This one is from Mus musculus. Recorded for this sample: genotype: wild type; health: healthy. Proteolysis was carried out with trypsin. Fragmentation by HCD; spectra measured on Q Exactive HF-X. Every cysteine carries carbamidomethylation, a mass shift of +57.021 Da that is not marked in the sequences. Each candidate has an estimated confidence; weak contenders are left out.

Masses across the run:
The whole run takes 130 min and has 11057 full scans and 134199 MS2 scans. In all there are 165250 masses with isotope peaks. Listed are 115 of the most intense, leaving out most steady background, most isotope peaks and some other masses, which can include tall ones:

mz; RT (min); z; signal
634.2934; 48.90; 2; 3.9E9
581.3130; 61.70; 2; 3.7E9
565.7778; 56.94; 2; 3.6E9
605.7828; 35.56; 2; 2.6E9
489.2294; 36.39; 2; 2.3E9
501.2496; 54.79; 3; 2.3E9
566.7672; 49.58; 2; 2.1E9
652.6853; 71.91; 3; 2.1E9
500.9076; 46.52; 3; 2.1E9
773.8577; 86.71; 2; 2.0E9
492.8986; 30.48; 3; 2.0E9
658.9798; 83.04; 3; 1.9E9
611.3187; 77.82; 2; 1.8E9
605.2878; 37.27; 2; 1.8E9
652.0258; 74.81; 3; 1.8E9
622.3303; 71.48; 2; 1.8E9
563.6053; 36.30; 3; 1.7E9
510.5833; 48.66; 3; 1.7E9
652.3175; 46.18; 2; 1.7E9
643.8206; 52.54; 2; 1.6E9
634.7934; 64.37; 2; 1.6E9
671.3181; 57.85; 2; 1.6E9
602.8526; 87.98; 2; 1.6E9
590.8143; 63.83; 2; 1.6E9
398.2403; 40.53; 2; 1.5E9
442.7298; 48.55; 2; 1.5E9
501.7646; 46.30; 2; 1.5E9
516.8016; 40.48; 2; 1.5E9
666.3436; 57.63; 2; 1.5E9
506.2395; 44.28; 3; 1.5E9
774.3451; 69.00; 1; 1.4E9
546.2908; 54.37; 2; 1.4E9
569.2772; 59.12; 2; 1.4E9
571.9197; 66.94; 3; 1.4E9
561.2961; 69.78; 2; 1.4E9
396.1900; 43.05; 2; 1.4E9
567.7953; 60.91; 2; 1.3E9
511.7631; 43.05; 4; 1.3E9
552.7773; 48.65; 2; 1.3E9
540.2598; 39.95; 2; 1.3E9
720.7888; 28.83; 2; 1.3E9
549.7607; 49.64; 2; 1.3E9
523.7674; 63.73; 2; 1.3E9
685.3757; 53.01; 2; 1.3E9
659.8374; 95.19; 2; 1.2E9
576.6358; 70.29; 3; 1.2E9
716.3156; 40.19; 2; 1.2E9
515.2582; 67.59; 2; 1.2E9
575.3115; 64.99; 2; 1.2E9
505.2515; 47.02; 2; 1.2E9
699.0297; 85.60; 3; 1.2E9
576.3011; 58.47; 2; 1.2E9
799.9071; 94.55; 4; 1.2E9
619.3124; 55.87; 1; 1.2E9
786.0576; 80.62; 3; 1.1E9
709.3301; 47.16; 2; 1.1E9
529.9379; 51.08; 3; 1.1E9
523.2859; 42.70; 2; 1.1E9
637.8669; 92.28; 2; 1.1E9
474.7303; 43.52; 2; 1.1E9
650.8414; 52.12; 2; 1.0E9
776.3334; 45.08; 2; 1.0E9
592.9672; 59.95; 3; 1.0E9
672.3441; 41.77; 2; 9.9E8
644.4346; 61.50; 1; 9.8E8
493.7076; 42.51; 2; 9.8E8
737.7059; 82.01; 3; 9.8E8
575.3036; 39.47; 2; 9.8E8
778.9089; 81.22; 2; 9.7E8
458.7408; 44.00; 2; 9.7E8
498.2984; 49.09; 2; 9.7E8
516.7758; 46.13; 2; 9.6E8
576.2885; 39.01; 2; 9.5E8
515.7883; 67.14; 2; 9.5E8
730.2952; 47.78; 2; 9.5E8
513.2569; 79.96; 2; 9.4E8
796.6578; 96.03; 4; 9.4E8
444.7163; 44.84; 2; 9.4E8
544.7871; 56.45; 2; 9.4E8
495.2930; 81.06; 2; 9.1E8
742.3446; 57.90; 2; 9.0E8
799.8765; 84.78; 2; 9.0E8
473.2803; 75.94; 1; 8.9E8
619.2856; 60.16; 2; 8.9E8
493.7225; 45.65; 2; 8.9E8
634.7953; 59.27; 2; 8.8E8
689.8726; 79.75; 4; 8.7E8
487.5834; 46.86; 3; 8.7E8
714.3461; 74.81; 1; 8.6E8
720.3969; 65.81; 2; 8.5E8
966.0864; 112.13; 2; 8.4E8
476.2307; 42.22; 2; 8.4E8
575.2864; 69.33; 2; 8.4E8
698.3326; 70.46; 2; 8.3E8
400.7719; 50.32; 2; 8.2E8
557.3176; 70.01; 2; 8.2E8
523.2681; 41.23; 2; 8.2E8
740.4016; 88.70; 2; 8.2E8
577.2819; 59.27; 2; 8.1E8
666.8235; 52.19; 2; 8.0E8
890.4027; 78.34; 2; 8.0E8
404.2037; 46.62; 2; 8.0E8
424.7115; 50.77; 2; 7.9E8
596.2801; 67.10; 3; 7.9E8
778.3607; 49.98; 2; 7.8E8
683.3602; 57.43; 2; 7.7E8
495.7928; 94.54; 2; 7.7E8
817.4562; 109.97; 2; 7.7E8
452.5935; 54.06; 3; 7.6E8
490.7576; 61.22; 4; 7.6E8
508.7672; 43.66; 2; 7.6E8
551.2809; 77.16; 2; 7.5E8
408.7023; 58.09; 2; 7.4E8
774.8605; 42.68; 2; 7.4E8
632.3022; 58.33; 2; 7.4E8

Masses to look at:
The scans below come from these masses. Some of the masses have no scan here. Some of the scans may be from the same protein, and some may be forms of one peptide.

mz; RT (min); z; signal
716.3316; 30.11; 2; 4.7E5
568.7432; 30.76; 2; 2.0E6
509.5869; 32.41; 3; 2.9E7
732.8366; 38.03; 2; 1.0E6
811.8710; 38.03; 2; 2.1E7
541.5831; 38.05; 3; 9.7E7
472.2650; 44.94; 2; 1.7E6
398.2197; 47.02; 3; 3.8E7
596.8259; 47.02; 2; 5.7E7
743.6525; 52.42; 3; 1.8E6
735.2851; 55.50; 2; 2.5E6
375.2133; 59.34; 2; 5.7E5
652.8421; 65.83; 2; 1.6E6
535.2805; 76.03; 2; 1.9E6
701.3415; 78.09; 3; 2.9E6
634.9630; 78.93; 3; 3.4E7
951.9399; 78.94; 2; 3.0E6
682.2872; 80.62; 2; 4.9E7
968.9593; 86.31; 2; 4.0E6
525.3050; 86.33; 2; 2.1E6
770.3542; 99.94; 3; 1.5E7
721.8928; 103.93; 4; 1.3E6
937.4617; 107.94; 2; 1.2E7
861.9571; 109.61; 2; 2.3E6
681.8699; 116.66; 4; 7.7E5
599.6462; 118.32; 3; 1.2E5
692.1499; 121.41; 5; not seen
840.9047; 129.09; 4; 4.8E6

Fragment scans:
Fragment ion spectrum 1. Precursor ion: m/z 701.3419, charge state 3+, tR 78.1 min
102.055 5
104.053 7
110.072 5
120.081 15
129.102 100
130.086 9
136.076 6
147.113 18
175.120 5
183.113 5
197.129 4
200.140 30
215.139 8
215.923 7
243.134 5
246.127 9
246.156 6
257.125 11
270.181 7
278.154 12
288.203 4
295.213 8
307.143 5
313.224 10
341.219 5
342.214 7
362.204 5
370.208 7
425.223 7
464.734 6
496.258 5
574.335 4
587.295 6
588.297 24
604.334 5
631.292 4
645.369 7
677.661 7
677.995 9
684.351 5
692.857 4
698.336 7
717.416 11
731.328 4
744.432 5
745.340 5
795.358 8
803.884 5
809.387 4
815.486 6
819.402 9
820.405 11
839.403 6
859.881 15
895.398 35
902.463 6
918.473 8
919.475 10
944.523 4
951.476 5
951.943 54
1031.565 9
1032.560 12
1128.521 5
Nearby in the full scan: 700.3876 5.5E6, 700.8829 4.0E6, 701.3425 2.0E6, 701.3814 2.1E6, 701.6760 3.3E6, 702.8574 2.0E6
Labelled peaks: 102.055 (imm. E), 104.053 (imm. M), 120.081 (imm. F), 129.102 (y1-H2O), 130.086 (y1-NH3), 136.076 (imm. Y), 147.113 (y1), 183.113 (b2-NH3), 200.140 (b2), 278.154 (y2), 295.213 (b3-H2O), 313.224 (b3), 425.223 (y3), 496.258 (y4), 631.292 (y10++), 677.661 (y17+++), 677.995 (y17+++ M+1), 698.336 (y6), 731.328 (y12++), 795.358 (y13++), 803.884 (b14++), 839.403 (b15++), 859.881 (y14++), 895.398 (y15++), 951.943 (y16++)
Suggested sequence: AKLAEQAERYEDMAAFMK
ID confidence: 0.99
Also possible: nothing close

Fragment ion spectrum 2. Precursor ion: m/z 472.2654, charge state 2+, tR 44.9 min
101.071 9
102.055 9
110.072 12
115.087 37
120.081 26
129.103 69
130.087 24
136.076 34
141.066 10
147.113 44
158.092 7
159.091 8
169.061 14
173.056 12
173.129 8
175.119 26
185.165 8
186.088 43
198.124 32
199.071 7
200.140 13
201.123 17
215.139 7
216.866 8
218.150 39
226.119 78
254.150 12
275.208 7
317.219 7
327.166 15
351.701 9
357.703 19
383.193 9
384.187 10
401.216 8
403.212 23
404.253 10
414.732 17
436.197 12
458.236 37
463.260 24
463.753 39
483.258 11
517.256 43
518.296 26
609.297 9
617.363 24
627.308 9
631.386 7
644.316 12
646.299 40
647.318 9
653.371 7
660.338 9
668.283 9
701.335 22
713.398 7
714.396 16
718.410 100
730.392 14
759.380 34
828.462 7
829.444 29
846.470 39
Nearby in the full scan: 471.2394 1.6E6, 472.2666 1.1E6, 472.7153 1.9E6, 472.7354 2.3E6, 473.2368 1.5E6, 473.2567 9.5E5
Labelled peaks: 101.071 (imm. Q), 129.103 (y1-H2O), 130.087 (y1-NH3), 147.113 (y1), 198.124 (a2), 200.140 (y2-H2O), 201.123 (y2-NH3), 218.150 (y2), 226.119 (b2), 317.219 (y3), 327.166 (b3), 404.253 (y4), 414.732 (y8-H2O++), 463.260 (precursor-H2O++), 463.753 (precursor-NH3++), 518.296 (y5), 609.297 (b6-H2O), 617.363 (y6), 627.308 (b6), 718.410 (y7), 828.462 (y8-H2O), 829.444 (y8-NH3), 846.470 (y8)
Suggested sequence: PQTVNSVAK
ID confidence: 0.99
Also possible: nothing close

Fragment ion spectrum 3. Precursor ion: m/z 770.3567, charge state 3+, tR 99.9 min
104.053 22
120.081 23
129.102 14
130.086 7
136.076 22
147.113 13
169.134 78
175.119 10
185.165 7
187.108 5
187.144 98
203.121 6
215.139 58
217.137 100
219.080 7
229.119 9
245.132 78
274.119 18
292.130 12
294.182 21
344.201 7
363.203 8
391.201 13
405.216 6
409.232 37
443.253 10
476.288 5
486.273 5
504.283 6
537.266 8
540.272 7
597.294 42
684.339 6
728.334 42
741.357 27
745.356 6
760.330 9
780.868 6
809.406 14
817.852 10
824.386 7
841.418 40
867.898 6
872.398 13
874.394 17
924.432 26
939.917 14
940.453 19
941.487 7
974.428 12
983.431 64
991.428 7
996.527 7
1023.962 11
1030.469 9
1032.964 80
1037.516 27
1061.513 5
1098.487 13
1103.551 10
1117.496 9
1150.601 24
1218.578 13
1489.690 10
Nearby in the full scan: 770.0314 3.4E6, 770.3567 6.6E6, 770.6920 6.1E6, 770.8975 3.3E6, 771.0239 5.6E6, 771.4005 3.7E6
Labelled peaks: 104.053 (imm. M), 120.081 (imm. F), 129.102 (y1-H2O), 130.086 (y1-NH3), 147.113 (y1), 187.108 (int. VS), 217.137 (a2), 219.080 (int. SM), 229.119 (int. LD), 245.132 (b2), 294.182 (y2), 344.201 (b3), 405.216 (y3-H2O), 537.266 (y4), 684.339 (y5), 741.357 (y6), 817.852 (y14++), 872.398 (y7), 874.394 (y15++), 939.917 (y16++), 974.428 (y17-H2O++), 983.431 (y17++), 1023.962 (y18-H2O++), 1030.469 (y9), 1032.964 (y18++), 1061.513 (b9), 1098.487 (y19++), 1117.496 (y10)
Suggested sequence: LMVSMLDRDMSGTMGFNEFK
ID confidence: 0.99
Also possible: nothing close
Probably co-isolated: GSFVLLDGETFEVK (2+), giving 292.130 (b3), 391.201 (b4), 504.283 (b5), 809.406 (y7), 924.432 (y8), 1037.516 (y9), 1150.601 (y10)

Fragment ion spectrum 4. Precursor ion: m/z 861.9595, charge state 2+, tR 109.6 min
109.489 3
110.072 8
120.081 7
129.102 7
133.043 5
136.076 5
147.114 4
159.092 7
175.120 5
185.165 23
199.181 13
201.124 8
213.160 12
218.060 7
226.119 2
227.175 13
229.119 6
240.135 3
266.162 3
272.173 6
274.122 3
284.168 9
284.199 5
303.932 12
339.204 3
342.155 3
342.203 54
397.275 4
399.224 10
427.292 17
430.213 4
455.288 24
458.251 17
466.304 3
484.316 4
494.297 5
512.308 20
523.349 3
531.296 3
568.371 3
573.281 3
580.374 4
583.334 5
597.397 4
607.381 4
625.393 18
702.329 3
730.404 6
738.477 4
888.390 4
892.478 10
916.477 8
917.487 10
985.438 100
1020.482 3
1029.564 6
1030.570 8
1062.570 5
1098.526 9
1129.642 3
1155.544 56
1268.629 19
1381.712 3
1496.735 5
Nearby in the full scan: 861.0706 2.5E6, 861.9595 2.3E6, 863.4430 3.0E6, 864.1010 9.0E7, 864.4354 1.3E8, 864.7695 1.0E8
Labelled peaks: 159.092 (imm. W), 175.120 (y1), 199.181 (a2), 201.124 (int. LD-CO), 227.175 (b2), 229.119 (int. LD), 272.173 (y2), 284.199 (int. IIG), 342.203 (b3), 399.224 (int. DIIG), 427.292 (a4), 455.288 (b4), 458.251 (y3), 568.371 (b5), 573.281 (y4), 597.397 (a6), 607.381 (b6-H2O), 625.393 (b6), 738.477 (b7), 888.390 (y7), 985.438 (y8), 1098.526 (y9), 1155.544 (y10), 1268.629 (y11), 1381.712 (y12), 1496.735 (y13)
Suggested sequence: ILDIIGLPGEEDWPR
ID confidence: 0.99
Also possible: nothing close

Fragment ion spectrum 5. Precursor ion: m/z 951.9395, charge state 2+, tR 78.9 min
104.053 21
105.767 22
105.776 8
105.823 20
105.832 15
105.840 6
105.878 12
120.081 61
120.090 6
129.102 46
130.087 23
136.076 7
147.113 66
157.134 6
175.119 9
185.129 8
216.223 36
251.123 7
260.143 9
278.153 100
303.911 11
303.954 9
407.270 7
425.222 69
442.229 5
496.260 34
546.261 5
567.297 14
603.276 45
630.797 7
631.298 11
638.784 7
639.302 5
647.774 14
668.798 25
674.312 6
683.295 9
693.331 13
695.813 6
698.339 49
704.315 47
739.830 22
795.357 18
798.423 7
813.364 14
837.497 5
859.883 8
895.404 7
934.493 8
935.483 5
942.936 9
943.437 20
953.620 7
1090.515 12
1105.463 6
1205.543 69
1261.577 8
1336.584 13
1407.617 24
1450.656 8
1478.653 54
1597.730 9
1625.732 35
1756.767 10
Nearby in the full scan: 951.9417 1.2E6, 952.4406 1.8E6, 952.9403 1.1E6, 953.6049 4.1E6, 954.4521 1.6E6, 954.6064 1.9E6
Compared with scan 1, the neutral mass is about 199.14 Da lighter. Shared peaks include scan 1's y2, y3, y4, y6, y10++, y13++, y14++ and y15++. Moved by the same mass, divided by the ion's charge: scan 1's b14++ to 704.315 (b12++ here), b15++ to 739.830 (b13++ here).
Labelled peaks: 104.053 (imm. M), 120.081 (imm. F), 129.102 (y1-H2O), 130.087 (y1-NH3), 136.076 (imm. Y), 147.113 (y1), 157.134 (a2), 185.129 (b2), 260.143 (y2-H2O), 278.153 (y2), 425.222 (y3), 442.229 (b4), 496.260 (y4), 567.297 (y5), 603.276 (b10++), 631.298 (y10++), 668.798 (b11++), 695.813 (y11++), 698.339 (y6), 704.315 (b12++), 739.830 (b13++), 795.357 (y13++), 813.364 (y7), 859.883 (y14++), 895.404 (y15++), 942.936 (precursor-H2O++), 943.437 (precursor-NH3++), 1090.515 (b9), 1105.463 (y9), 1205.543 (b10), 1261.577 (y10), 1336.584 (b11), 1407.617 (b12), 1450.656 (a13), 1478.653 (b13), 1597.730 (a14), 1625.732 (b14), 1756.767 (b15)
Suggested sequence: LAEQAERYEDMAAFMK
ID confidence: 0.99
Also possible: nothing close

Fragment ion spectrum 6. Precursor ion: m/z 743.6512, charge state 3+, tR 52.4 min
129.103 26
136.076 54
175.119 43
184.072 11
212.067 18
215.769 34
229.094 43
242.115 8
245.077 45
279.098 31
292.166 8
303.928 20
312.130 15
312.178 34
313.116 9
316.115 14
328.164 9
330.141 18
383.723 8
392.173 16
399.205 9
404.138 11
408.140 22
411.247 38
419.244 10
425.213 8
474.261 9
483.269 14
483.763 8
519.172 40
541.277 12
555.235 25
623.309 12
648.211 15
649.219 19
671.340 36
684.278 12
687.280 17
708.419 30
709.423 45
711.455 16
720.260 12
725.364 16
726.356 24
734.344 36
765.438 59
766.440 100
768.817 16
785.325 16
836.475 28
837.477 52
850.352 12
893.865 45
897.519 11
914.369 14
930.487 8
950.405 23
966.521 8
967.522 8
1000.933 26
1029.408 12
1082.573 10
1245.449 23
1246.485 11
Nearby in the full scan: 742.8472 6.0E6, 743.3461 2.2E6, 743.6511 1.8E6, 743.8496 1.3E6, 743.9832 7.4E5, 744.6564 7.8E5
Labelled peaks: 136.076 (imm. Y), 175.119 (y1), 212.067 (b2-NH3), 229.094 (b2), 312.130 (b3-H2O), 313.116 (b3-NH3), 330.141 (b3), 392.173 (y3), 425.213 (b4-H2O), 555.235 (y4), 684.278 (y5), 687.280 (y11++), 768.817 (y12++), 785.325 (y6), 850.352 (y13++), 893.865 (y14++), 914.369 (y7), 950.405 (y15++), 1000.933 (y16++)
Suggested sequence: NNTLSYYKSEDETEYGCR
ID confidence: 0.99
Also possible: nothing close

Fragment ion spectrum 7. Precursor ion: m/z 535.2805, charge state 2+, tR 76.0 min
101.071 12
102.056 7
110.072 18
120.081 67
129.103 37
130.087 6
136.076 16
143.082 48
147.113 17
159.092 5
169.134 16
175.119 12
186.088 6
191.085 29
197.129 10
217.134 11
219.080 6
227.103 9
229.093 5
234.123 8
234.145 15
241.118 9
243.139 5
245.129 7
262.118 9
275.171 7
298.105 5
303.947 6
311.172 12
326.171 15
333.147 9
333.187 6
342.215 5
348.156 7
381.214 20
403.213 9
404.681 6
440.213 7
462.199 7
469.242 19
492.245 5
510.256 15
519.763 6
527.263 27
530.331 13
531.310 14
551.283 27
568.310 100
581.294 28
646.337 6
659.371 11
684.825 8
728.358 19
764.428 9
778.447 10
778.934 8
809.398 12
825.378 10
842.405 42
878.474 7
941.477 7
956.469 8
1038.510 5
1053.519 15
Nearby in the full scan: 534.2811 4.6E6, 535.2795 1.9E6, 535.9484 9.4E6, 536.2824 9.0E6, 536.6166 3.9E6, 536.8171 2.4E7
Labelled peaks: 101.071 (imm. Q), 102.056 (imm. E), 129.103 (y1-H2O), 130.087 (y1-NH3), 147.113 (y1), 275.171 (y2), 298.105 (b3), 530.331 (y5), 659.371 (y6)
Suggested sequence: [Gln->pyro-Glu]-QGELEAALQK
ID confidence: 0.90
Also possible: nothing close
Probably co-isolated: KNPEVPVNFAEFSK (3+), giving 234.145 (y2), 381.214 (y3), 469.242 (b4), 510.256 (y4), 568.310 (b5), 581.294 (y5), 728.358 (y6), 764.428 (b7), 842.405 (y7), 878.474 (b8), 941.477 (y8)

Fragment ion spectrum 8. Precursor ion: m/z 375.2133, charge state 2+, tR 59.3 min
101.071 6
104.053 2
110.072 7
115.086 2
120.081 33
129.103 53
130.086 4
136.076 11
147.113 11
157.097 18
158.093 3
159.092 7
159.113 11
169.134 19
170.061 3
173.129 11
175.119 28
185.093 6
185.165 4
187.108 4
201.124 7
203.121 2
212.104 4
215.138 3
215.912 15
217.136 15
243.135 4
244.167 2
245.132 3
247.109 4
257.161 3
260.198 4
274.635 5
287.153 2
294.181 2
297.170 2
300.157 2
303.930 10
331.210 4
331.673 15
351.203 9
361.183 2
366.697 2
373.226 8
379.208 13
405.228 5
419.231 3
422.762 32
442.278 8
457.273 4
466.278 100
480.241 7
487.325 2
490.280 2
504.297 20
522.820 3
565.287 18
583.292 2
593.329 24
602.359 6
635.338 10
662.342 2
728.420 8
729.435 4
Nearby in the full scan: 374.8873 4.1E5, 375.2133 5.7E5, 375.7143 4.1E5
Labelled peaks: 120.081 (imm. F), 129.103 (a2), 130.086 (y1-NH3), 147.113 (y1), 157.097 (b2), 294.181 (y2), 297.170 (y5++), 300.157 (int. LEG), 351.203 (y3), 366.697 (precursor-NH3++), 480.241 (y4), 593.329 (y5)
Suggested sequence: GVLEGFK
ID confidence: 0.98
Also possible: nothing close

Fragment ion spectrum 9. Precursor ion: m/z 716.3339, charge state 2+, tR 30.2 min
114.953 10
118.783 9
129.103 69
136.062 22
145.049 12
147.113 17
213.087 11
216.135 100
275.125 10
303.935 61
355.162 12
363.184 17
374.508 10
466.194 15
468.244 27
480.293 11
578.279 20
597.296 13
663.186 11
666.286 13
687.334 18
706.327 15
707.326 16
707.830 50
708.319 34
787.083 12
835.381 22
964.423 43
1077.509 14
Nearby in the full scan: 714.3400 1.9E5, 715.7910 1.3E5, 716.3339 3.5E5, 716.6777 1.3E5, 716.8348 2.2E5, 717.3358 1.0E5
Labelled peaks: 129.103 (y1-H2O), 147.113 (y1), 355.162 (b3), 363.184 (y3), 468.244 (b4), 578.279 (y5), 707.326 (precursor-H2O++), 708.319 (b6-H2O), 835.381 (y7), 964.423 (y8), 1077.509 (y9)
Suggested sequence: [Gln->pyro-Glu]-QDKIEEQSQSEK
ID confidence: 0.99
Also possible: nothing close

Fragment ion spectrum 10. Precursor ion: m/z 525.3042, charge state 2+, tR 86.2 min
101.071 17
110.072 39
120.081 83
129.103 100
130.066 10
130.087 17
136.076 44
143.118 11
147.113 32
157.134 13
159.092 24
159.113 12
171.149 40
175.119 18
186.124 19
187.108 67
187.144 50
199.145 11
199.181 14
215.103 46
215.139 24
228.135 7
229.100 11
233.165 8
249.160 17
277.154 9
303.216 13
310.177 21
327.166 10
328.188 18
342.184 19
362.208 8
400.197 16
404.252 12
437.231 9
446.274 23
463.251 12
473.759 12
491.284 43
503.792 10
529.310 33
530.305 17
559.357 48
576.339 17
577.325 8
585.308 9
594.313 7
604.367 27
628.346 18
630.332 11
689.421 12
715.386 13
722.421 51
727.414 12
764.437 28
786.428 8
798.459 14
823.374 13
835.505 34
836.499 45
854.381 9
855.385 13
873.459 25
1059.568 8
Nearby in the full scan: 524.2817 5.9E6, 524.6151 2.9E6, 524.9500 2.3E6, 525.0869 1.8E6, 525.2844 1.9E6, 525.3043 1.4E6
Labelled peaks: 136.076 (imm. Y), 175.119 (y1), 187.108 (a2), 215.103 (b2), 310.177 (b3-H2O), 328.188 (b3), 446.274 (y4), 559.357 (y5), 722.421 (y6), 835.505 (y7)
Suggested sequence: DVLYLSAIR
ID confidence: 0.99
Also possible: nothing close
Probably co-isolated: YVHYFSGLLSGSIK (3+), giving 147.113 (y1), 400.197 (b3), 404.252 (y4), 491.284 (y5), 604.367 (y6), 854.381 (b7)

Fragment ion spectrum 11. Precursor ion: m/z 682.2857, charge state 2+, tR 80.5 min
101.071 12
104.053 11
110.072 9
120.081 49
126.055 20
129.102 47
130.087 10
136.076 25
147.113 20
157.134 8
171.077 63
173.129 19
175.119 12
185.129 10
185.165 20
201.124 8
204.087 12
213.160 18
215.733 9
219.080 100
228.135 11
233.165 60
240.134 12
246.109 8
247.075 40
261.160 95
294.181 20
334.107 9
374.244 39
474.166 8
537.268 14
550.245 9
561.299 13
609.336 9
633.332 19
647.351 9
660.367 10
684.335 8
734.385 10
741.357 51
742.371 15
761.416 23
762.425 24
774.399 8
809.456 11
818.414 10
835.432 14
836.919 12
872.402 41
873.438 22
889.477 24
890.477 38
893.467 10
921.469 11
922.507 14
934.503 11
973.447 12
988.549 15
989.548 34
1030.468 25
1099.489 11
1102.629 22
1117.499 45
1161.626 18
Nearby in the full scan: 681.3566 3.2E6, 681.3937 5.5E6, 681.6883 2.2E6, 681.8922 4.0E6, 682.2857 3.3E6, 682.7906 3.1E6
Relative to scan 3, the neutral mass is about 945.49 Da lighter. Recurring here: that scan's y1, y2, y4, y5, y6, y7, y9 and y10.
Labelled peaks: 104.053 (imm. M), 120.081 (imm. F), 129.102 (y1-H2O), 130.087 (y1-NH3), 147.113 (y1), 219.080 (a2), 246.109 (int. SGT), 247.075 (b2), 294.181 (y2), 334.107 (b3), 474.166 (b5-H2O), 537.268 (y4), 550.245 (y10-H2O++), 684.335 (y5), 741.357 (y6), 872.402 (y7), 973.447 (y8), 1030.468 (y9), 1099.489 (y10-H2O), 1117.499 (y10)
Suggested sequence: DMSGTMGFNEFK
ID confidence: 0.99
Also possible: nothing close
Probably co-isolated: LFLVQTVQQASK (2+), giving 261.160 (b2), 374.244 (b3), 561.299 (y5), 660.367 (y6), 761.416 (y7), 889.477 (y8), 988.549 (y9)

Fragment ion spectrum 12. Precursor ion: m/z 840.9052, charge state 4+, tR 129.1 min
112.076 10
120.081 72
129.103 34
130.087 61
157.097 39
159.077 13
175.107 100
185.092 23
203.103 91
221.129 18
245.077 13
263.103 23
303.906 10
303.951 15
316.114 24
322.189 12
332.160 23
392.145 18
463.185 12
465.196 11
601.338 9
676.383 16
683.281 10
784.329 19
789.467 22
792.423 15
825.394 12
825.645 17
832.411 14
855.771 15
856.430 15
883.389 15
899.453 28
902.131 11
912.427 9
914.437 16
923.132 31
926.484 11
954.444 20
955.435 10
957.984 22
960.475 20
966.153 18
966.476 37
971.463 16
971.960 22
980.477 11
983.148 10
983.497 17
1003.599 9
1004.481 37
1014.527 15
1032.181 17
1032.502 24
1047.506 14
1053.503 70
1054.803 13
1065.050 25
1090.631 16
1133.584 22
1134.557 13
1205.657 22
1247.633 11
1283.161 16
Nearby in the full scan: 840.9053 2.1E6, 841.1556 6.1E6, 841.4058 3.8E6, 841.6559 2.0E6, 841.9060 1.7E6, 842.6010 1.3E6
Labelled peaks: 120.081 (imm. F), 175.107 (a2), 185.092 (b2-H2O), 203.103 (b2), 245.077 (int. DE), 263.103 (int. FD), 316.114 (int. DEA), 332.160 (b3-H2O), 392.145 (int. FDE), 463.185 (int. FDEA), 465.196 (b4), 676.383 (y5), 789.467 (y6), 792.423 (y13++), 855.771 (y22+++), 899.453 (y23+++), 923.132 (y24+++), 957.984 (y16++), 966.153 (y25+++), 1003.599 (y8), 1004.481 (y26+++), 1014.527 (y17++), 1053.503 (y27+++), 1065.050 (y18++), 1090.631 (y9), 1133.584 (y19++), 1205.657 (y10), 1247.633 (y21++), 1283.161 (y22++)
Suggested sequence: TTFDEAMADLHTLSEDSYKDSTLIM[Oxidation]QLLR
ID confidence: 0.99
Also possible: nothing close

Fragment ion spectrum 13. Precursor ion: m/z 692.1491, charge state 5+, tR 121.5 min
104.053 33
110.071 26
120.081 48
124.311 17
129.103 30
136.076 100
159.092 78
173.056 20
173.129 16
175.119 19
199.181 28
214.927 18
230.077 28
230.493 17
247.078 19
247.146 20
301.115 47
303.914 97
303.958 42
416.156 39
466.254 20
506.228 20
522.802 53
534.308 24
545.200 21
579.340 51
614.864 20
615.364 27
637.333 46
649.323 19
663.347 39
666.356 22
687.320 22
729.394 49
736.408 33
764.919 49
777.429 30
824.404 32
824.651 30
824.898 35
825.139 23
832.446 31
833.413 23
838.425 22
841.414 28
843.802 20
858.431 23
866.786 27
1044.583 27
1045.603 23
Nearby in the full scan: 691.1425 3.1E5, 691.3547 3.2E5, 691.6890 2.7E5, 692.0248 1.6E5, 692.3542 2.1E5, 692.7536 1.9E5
Labelled peaks: 110.071 (imm. H), 120.081 (imm. F), 136.076 (imm. Y), 159.092 (imm. W), 175.119 (y1), 230.077 (b2), 301.115 (int. ADN), 416.156 (b3), 466.254 (y7++), 522.802 (y8++), 545.200 (b4), 579.340 (y9++), 614.864 (y10++), 615.364 (y10++ M+1), 729.394 (y12++), 736.408 (y19+++), 764.919 (y13++), 832.446 (y6), 1044.583 (y8)
Suggested sequence: NDWETTIENFHVVETLADNAIIVYQTHKR
ID confidence: 0.90
Also possible: nothing close

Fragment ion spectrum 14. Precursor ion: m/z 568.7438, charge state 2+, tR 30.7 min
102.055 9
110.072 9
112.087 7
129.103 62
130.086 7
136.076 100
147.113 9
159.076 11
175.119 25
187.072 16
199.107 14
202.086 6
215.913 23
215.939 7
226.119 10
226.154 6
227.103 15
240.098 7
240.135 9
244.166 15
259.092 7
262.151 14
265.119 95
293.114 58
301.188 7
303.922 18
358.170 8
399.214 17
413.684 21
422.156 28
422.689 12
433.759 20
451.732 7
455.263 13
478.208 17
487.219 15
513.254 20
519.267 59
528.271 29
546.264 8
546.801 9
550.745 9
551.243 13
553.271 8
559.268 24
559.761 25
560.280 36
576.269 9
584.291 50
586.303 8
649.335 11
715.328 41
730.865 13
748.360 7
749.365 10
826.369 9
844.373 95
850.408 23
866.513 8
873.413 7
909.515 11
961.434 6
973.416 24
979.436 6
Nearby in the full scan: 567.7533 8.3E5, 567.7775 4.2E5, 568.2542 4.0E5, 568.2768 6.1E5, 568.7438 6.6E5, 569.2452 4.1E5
Labelled peaks: 102.055 (imm. E), 110.072 (imm. H), 112.087 (imm. R-NH3), 136.076 (imm. Y), 175.119 (y1), 259.092 (int. EE), 262.151 (y2), 265.119 (a2), 293.114 (b2), 358.170 (y6++), 399.214 (y3), 413.684 (y7-H2O++), 422.156 (b3), 422.689 (y7++), 478.208 (y8-H2O++), 513.254 (y4), 584.291 (y5), 715.328 (y6), 826.369 (y7-H2O), 844.373 (y7), 973.416 (y8)
Suggested sequence: YEEMANHSR
ID confidence: 0.99
Also possible: nothing close

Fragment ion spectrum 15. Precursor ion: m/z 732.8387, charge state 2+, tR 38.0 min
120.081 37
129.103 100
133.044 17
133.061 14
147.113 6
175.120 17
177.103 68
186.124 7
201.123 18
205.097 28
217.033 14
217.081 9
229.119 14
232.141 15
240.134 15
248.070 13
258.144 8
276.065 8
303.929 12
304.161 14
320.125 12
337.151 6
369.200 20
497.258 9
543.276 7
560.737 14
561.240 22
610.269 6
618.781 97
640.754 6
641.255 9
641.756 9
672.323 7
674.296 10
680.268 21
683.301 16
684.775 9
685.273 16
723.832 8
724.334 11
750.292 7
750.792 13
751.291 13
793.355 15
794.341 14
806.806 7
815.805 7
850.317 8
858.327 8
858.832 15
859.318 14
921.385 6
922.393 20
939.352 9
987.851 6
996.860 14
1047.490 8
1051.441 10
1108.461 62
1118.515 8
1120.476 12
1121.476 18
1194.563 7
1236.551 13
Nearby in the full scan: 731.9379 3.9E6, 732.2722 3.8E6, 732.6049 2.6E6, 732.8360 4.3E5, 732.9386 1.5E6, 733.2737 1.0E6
Labelled peaks: 133.044 (imm. C(cam)), 175.120 (y1), 201.123 (a2), 229.119 (b2), 304.161 (y2), 543.276 (b5), 610.269 (y10-NH3++), 618.781 (y10++), 672.323 (b6), 674.296 (y11-H2O++), 680.268 (y5), 683.301 (y11++), 723.832 (precursor-H2O++), 724.334 (precursor-NH3++), 793.355 (y6), 922.393 (y7), 1051.441 (y8), 1108.461 (y9), 1236.551 (y10)
Suggested sequence: VEKGEELSCEER
ID confidence: 0.99
Also possible: nothing close

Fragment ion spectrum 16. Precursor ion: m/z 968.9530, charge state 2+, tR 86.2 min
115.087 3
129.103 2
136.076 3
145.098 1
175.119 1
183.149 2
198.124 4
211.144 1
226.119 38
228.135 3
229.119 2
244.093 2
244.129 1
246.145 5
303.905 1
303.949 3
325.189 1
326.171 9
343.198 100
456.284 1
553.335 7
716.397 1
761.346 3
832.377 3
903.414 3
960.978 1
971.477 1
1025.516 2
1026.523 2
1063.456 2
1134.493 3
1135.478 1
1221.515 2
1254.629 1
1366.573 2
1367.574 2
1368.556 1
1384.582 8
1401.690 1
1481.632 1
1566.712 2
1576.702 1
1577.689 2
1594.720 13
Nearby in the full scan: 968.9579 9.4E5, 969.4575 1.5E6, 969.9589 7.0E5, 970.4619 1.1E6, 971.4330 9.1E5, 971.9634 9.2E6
Labelled peaks: 136.076 (imm. Y), 183.149 (int. PI-CO), 198.124 (int. PQ-CO), 211.144 (int. PI), 226.119 (int. PQ), 228.135 (y2-H2O), 229.119 (y2-NH3), 246.145 (y2), 325.189 (y3-H2O), 326.171 (y3-NH3), 343.198 (y3), 456.284 (y4), 553.335 (y5), 716.397 (y6), 761.346 (b7), 832.377 (b8), 903.414 (b9), 1063.456 (b10), 1134.493 (b11), 1221.515 (b12), 1366.573 (b13-H2O), 1367.574 (b13-NH3), 1384.582 (b13), 1481.632 (b14), 1576.702 (b15-H2O), 1577.689 (b15-NH3), 1594.720 (b15)
Suggested sequence: GKNMCGLAACASYPIPQV
ID confidence: 0.90
Also possible: nothing close

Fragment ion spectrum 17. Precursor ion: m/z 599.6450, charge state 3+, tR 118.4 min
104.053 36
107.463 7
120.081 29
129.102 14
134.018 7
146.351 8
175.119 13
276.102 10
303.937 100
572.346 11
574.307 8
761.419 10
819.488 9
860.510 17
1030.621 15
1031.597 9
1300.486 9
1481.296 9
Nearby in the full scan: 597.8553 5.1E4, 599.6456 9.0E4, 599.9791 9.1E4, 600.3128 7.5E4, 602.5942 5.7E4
Labelled peaks: 104.053 (imm. M), 120.081 (imm. F), 175.119 (y1), 276.102 (b3), 572.346 (y10++), 761.419 (y6), 860.510 (y7), 1030.621 (y9)
Suggested sequence: SGMFCAIGIVVEMVKR
ID confidence: 0.90
Also possible: nothing close

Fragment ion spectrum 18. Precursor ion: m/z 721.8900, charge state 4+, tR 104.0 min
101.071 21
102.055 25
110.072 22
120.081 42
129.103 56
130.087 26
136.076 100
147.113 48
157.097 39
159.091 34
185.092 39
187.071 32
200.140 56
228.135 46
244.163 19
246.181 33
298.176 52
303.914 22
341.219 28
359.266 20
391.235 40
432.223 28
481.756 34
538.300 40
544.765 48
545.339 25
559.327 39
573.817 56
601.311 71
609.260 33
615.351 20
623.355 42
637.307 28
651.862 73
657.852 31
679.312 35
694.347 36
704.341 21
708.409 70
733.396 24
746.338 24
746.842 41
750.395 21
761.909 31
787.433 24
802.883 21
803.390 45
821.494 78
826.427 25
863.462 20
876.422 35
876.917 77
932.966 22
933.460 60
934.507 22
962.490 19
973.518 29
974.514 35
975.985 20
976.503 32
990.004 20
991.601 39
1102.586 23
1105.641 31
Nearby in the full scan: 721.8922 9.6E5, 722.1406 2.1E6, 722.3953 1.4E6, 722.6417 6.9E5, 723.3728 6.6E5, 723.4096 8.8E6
Labelled peaks: 101.071 (imm. Q), 102.055 (imm. E), 110.072 (imm. H), 129.103 (y1-H2O), 130.087 (y1-NH3), 136.076 (imm. Y), 147.113 (y1), 159.091 (imm. W), 228.135 (int. AVG), 246.181 (y2), 341.219 (int. LAVG), 359.266 (y3), 432.223 (b8++), 481.756 (b9++), 538.300 (b10++), 573.817 (b11++), 623.355 (b12++), 651.862 (b13++), 708.409 (y5), 733.396 (b14++), 761.909 (b15++), 821.494 (y6), 826.427 (b16++), 975.985 (b19++), 991.601 (y8), 1105.641 (y9)
Suggested sequence: TPDKVNHAVLAVGYGEQNGLLYWIVK
ID confidence: 0.99
Also possible: nothing close

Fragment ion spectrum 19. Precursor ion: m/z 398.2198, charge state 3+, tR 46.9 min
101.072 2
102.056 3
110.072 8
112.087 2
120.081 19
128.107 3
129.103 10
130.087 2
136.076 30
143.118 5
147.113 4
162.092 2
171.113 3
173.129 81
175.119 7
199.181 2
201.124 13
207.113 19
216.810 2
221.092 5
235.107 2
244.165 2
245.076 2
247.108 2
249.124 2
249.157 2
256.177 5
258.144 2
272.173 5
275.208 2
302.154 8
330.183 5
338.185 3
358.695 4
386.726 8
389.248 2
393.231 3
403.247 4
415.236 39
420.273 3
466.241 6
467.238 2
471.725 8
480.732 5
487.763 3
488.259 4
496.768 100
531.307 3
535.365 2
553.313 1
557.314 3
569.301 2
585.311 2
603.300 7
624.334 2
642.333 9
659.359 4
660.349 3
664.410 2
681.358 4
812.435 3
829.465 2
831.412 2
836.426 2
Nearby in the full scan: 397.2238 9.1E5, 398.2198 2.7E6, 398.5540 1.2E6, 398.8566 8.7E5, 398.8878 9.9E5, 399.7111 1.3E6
Labelled peaks: 112.087 (imm. R-NH3), 136.076 (imm. Y), 143.118 (int. GL-CO), 171.113 (int. GL), 173.129 (a2), 175.119 (y1), 201.124 (b2), 221.092 (int. YG), 258.144 (int. LGS), 272.173 (y2), 330.183 (y6++), 386.726 (y7++), 415.236 (y8++), 487.763 (y9-H2O++), 488.259 (y9-NH3++), 496.768 (y9++), 553.313 (y10++), 585.311 (y5-NH3), 642.333 (y6-NH3), 659.359 (y6), 812.435 (y8-NH3), 829.465 (y8)
Suggested sequence: SLYGLGSSRPR
ID confidence: 0.99
Also possible: nothing close
Probably co-isolated: RVFQEFIKK (3+), giving 147.113 (y1), 256.177 (b2), 275.208 (y2), 403.247 (b3), 531.307 (b4), 535.365 (y4), 660.349 (b5)

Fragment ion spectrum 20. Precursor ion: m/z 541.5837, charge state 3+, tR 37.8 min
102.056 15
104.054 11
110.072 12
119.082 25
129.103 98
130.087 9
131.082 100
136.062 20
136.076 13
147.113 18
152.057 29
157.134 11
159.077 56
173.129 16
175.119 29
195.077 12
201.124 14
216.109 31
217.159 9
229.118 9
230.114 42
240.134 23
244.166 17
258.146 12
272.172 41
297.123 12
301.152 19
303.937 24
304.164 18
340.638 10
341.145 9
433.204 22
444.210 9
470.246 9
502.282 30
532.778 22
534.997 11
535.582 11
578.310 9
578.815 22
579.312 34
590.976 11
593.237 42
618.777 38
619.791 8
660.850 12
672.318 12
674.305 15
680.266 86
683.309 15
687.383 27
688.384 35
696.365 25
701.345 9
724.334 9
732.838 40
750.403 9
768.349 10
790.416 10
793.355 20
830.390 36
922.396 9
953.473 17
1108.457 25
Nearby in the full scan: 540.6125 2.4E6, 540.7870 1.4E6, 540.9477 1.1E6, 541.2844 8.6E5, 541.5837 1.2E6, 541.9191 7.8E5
Relative to scan 15, the neutral mass is about 158.07 Da heavier. The two peak together, so the shorter may have broken off the longer in the ion source. Shared peaks include scan 15's y1, y2, y5, y6, y7, y9, y10++ and y11++. Moved by the same mass: that scan's b5 to 701.345 (b7 here), b6 to 830.390 (b8 here).
Labelled peaks: 102.056 (imm. E), 131.082 (a2), 159.077 (b2), 173.129 (int. LS-CO), 175.119 (y1), 201.124 (int. LS), 229.118 (int. VE), 240.134 (b3-H2O), 258.146 (b3), 297.123 (y4++), 304.164 (y2), 340.638 (y5++), 433.204 (y3), 444.210 (int. EKGE), 535.582 (precursor-H2O+++), 593.237 (y4), 618.777 (y10++), 674.305 (y11-H2O++), 680.266 (y5), 683.309 (y11++), 701.345 (b7), 724.334 (y12-NH3++), 732.838 (y12++), 768.349 (y13++), 793.355 (y6), 830.390 (b8), 922.396 (y7), 1108.457 (y9)
Suggested sequence: SAVEKGEELSCEER
ID confidence: 0.99
Also possible: nothing close

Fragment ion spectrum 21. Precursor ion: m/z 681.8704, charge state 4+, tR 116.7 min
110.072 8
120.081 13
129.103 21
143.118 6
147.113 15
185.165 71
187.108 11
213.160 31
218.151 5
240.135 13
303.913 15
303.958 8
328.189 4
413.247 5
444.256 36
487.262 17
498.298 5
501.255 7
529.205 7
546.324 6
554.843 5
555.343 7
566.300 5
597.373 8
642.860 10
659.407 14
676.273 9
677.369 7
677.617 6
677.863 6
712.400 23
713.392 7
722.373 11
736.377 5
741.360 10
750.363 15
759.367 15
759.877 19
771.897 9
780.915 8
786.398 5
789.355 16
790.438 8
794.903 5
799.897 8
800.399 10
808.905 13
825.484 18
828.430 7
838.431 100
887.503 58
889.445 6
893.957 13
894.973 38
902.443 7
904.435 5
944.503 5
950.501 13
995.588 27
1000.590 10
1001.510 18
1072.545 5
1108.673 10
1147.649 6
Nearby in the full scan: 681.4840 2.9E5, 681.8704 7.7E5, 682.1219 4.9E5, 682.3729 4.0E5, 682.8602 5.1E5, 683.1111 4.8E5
Labelled peaks: 110.072 (imm. H), 129.103 (y1-H2O), 147.113 (y1), 240.135 (b2-H2O), 413.247 (y7++), 498.298 (y9++), 546.324 (y10-NH3++), 554.843 (y10++), 555.343 (y10++ M+1), 597.373 (y5), 677.369 (precursor-H2O++++), 677.617 (precursor-NH3++++), 677.863 (precursor-NH3++++ M+1), 712.400 (y6), 713.392 (y19+++), 750.363 (b13-H2O++), 759.367 (b13++), 799.897 (b14-H2O++), 800.399 (b14-H2O++ M+1), 808.905 (b14++), 825.484 (y7), 893.957 (b16++), 950.501 (b17++), 995.588 (y9), 1108.673 (y10)
Suggested sequence: EKVETELRGVCDTVLGLLDSHLIK
ID confidence: 0.90
Also possible: nothing close

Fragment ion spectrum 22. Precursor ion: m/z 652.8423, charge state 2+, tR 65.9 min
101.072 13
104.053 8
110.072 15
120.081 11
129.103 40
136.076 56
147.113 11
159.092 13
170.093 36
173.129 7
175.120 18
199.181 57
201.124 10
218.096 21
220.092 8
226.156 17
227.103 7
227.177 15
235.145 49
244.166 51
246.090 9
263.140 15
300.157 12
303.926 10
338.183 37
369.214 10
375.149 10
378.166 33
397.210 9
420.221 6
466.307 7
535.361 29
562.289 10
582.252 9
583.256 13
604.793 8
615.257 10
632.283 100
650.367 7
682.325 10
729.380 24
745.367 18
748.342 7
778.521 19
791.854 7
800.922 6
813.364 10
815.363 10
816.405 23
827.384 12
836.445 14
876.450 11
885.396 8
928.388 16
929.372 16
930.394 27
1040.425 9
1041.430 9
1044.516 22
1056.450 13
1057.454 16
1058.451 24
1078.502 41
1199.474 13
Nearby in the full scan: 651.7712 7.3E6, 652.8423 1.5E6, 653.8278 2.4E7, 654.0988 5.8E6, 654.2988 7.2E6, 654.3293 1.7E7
Labelled peaks: 120.081 (imm. F), 129.103 (y1-H2O), 147.113 (y1), 199.181 (a2), 226.156 (y2-H2O), 227.177 (b2), 244.166 (y2), 729.380 (y7), 876.450 (y8), 1078.502 (y10)
Suggested sequence: LISDFPEATSPK
ID confidence: 0.90
Also possible: nothing close

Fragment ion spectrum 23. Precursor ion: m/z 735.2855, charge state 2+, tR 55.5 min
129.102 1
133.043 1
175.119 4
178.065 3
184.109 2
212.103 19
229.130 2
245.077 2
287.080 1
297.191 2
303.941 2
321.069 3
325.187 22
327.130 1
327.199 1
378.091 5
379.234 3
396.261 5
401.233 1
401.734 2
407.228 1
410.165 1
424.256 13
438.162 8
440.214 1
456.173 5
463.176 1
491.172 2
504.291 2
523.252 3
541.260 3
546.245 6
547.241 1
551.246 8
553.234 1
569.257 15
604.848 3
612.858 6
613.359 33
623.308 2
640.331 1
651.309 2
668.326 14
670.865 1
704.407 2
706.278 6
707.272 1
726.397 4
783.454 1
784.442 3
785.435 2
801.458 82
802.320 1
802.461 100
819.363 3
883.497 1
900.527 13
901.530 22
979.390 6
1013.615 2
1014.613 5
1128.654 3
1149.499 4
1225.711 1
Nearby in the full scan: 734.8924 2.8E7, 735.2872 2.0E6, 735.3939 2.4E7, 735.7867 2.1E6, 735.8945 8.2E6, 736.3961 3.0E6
Labelled peaks: 133.043 (a1), 175.119 (y1), 321.069 (b2), 378.091 (b3), 491.172 (b4), 546.245 (y4), 706.278 (y5), 819.363 (y6), 979.390 (y7), 1149.499 (y9)
Suggested sequence: CCGLCICPCNR
ID confidence: 0.90
Also possible: nothing close
Probably co-isolated: EDPNLVPSISNKR (2+), giving 245.077 (b2), 456.173 (b4), 504.291 (y4), 569.257 (b5), 668.326 (b6), 704.407 (y6), 801.458 (y7), 900.527 (y8), 1013.615 (y9)

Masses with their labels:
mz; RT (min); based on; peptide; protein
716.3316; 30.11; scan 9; [Gln->pyro-Glu]-QDKIEEQSQSEK; Cert1
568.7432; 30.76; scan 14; YEEMANHSR; Krt7 (or a close relative)
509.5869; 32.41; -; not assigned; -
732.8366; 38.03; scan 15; VEKGEELSCEER; Sfn
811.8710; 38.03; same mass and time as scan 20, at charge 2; SAVEKGEELSCEER; Sfn
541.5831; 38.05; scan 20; SAVEKGEELSCEER; Sfn
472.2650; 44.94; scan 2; PQTVNSVAK; Sri
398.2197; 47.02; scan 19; SLYGLGSSRPR; Krt7 (or a close relative)
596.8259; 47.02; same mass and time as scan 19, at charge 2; SLYGLGSSRPR; Krt7 (or a close relative)
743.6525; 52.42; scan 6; NNTLSYYKSEDETEYGCR; Cert1
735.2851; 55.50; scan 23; CCGLCICPCNR; Snap23
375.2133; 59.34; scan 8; GVLEGFK; Tacc1
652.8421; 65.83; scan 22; LISDFPEATSPK; Kng1
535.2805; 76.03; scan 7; [Gln->pyro-Glu]-QGELEAALQK; Krt7 (or a close relative)
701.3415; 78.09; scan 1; AKLAEQAERYEDMAAFMK; Sfn
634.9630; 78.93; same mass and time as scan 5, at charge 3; LAEQAERYEDMAAFMK; Sfn
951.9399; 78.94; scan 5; LAEQAERYEDMAAFMK; Sfn
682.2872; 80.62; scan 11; DMSGTMGFNEFK; Sri
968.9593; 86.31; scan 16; GKNMCGLAACASYPIPQV; Ctsh
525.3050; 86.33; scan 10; DVLYLSAIR; Cert1
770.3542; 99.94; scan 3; LMVSMLDRDMSGTMGFNEFK; Sri
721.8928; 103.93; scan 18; TPDKVNHAVLAVGYGEQNGLLYWIVK; Ctsh
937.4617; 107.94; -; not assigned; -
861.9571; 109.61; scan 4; ILDIIGLPGEEDWPR; Cdk6
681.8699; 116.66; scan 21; EKVETELRGVCDTVLGLLDSHLIK; Sfn
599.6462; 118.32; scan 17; SGMFCAIGIVVEMVKR; Ptprk
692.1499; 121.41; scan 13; NDWETTIENFHVVETLADNAIIVYQTHKR; Cert1
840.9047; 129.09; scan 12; TTFDEAMADLHTLSEDSYKDSTLIM[Oxidation]QLLR; Sfn

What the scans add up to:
- Scans 1, 5, 12, 15, 20 and 21: 6 peptides of 14-3-3 protein sigma (Sfn, O70456). These scans cover residues 10-41, 86-109 and 196-224 of its 248 residues.
- Scans 2, 3 and 11: 3 peptides of Sorcin (Sri, Q6P069). These scans cover residues 77-96 and 138-146 of its 198 residues.
- Scans 6, 9, 10 and 13: 4 peptides of Ceramide transfer protein (Cert1, Q9EQG9). These scans cover residues 49-66, 333-344, 469-497 and 505-513 of its 624 residues.
- Scans 7, 14 and 19: 3 peptides of Keratin, type II cytoskeletal 7 (Krt7, Q9DCV7). These scans cover residues 32-42, 262-270 and 348-357 of its 457 residues.
- Scans 16 and 18: 2 peptides of Pro-cathepsin H (Ctsh, P49935). These scans cover residues 273-298 and 316-333 of its 333 residues.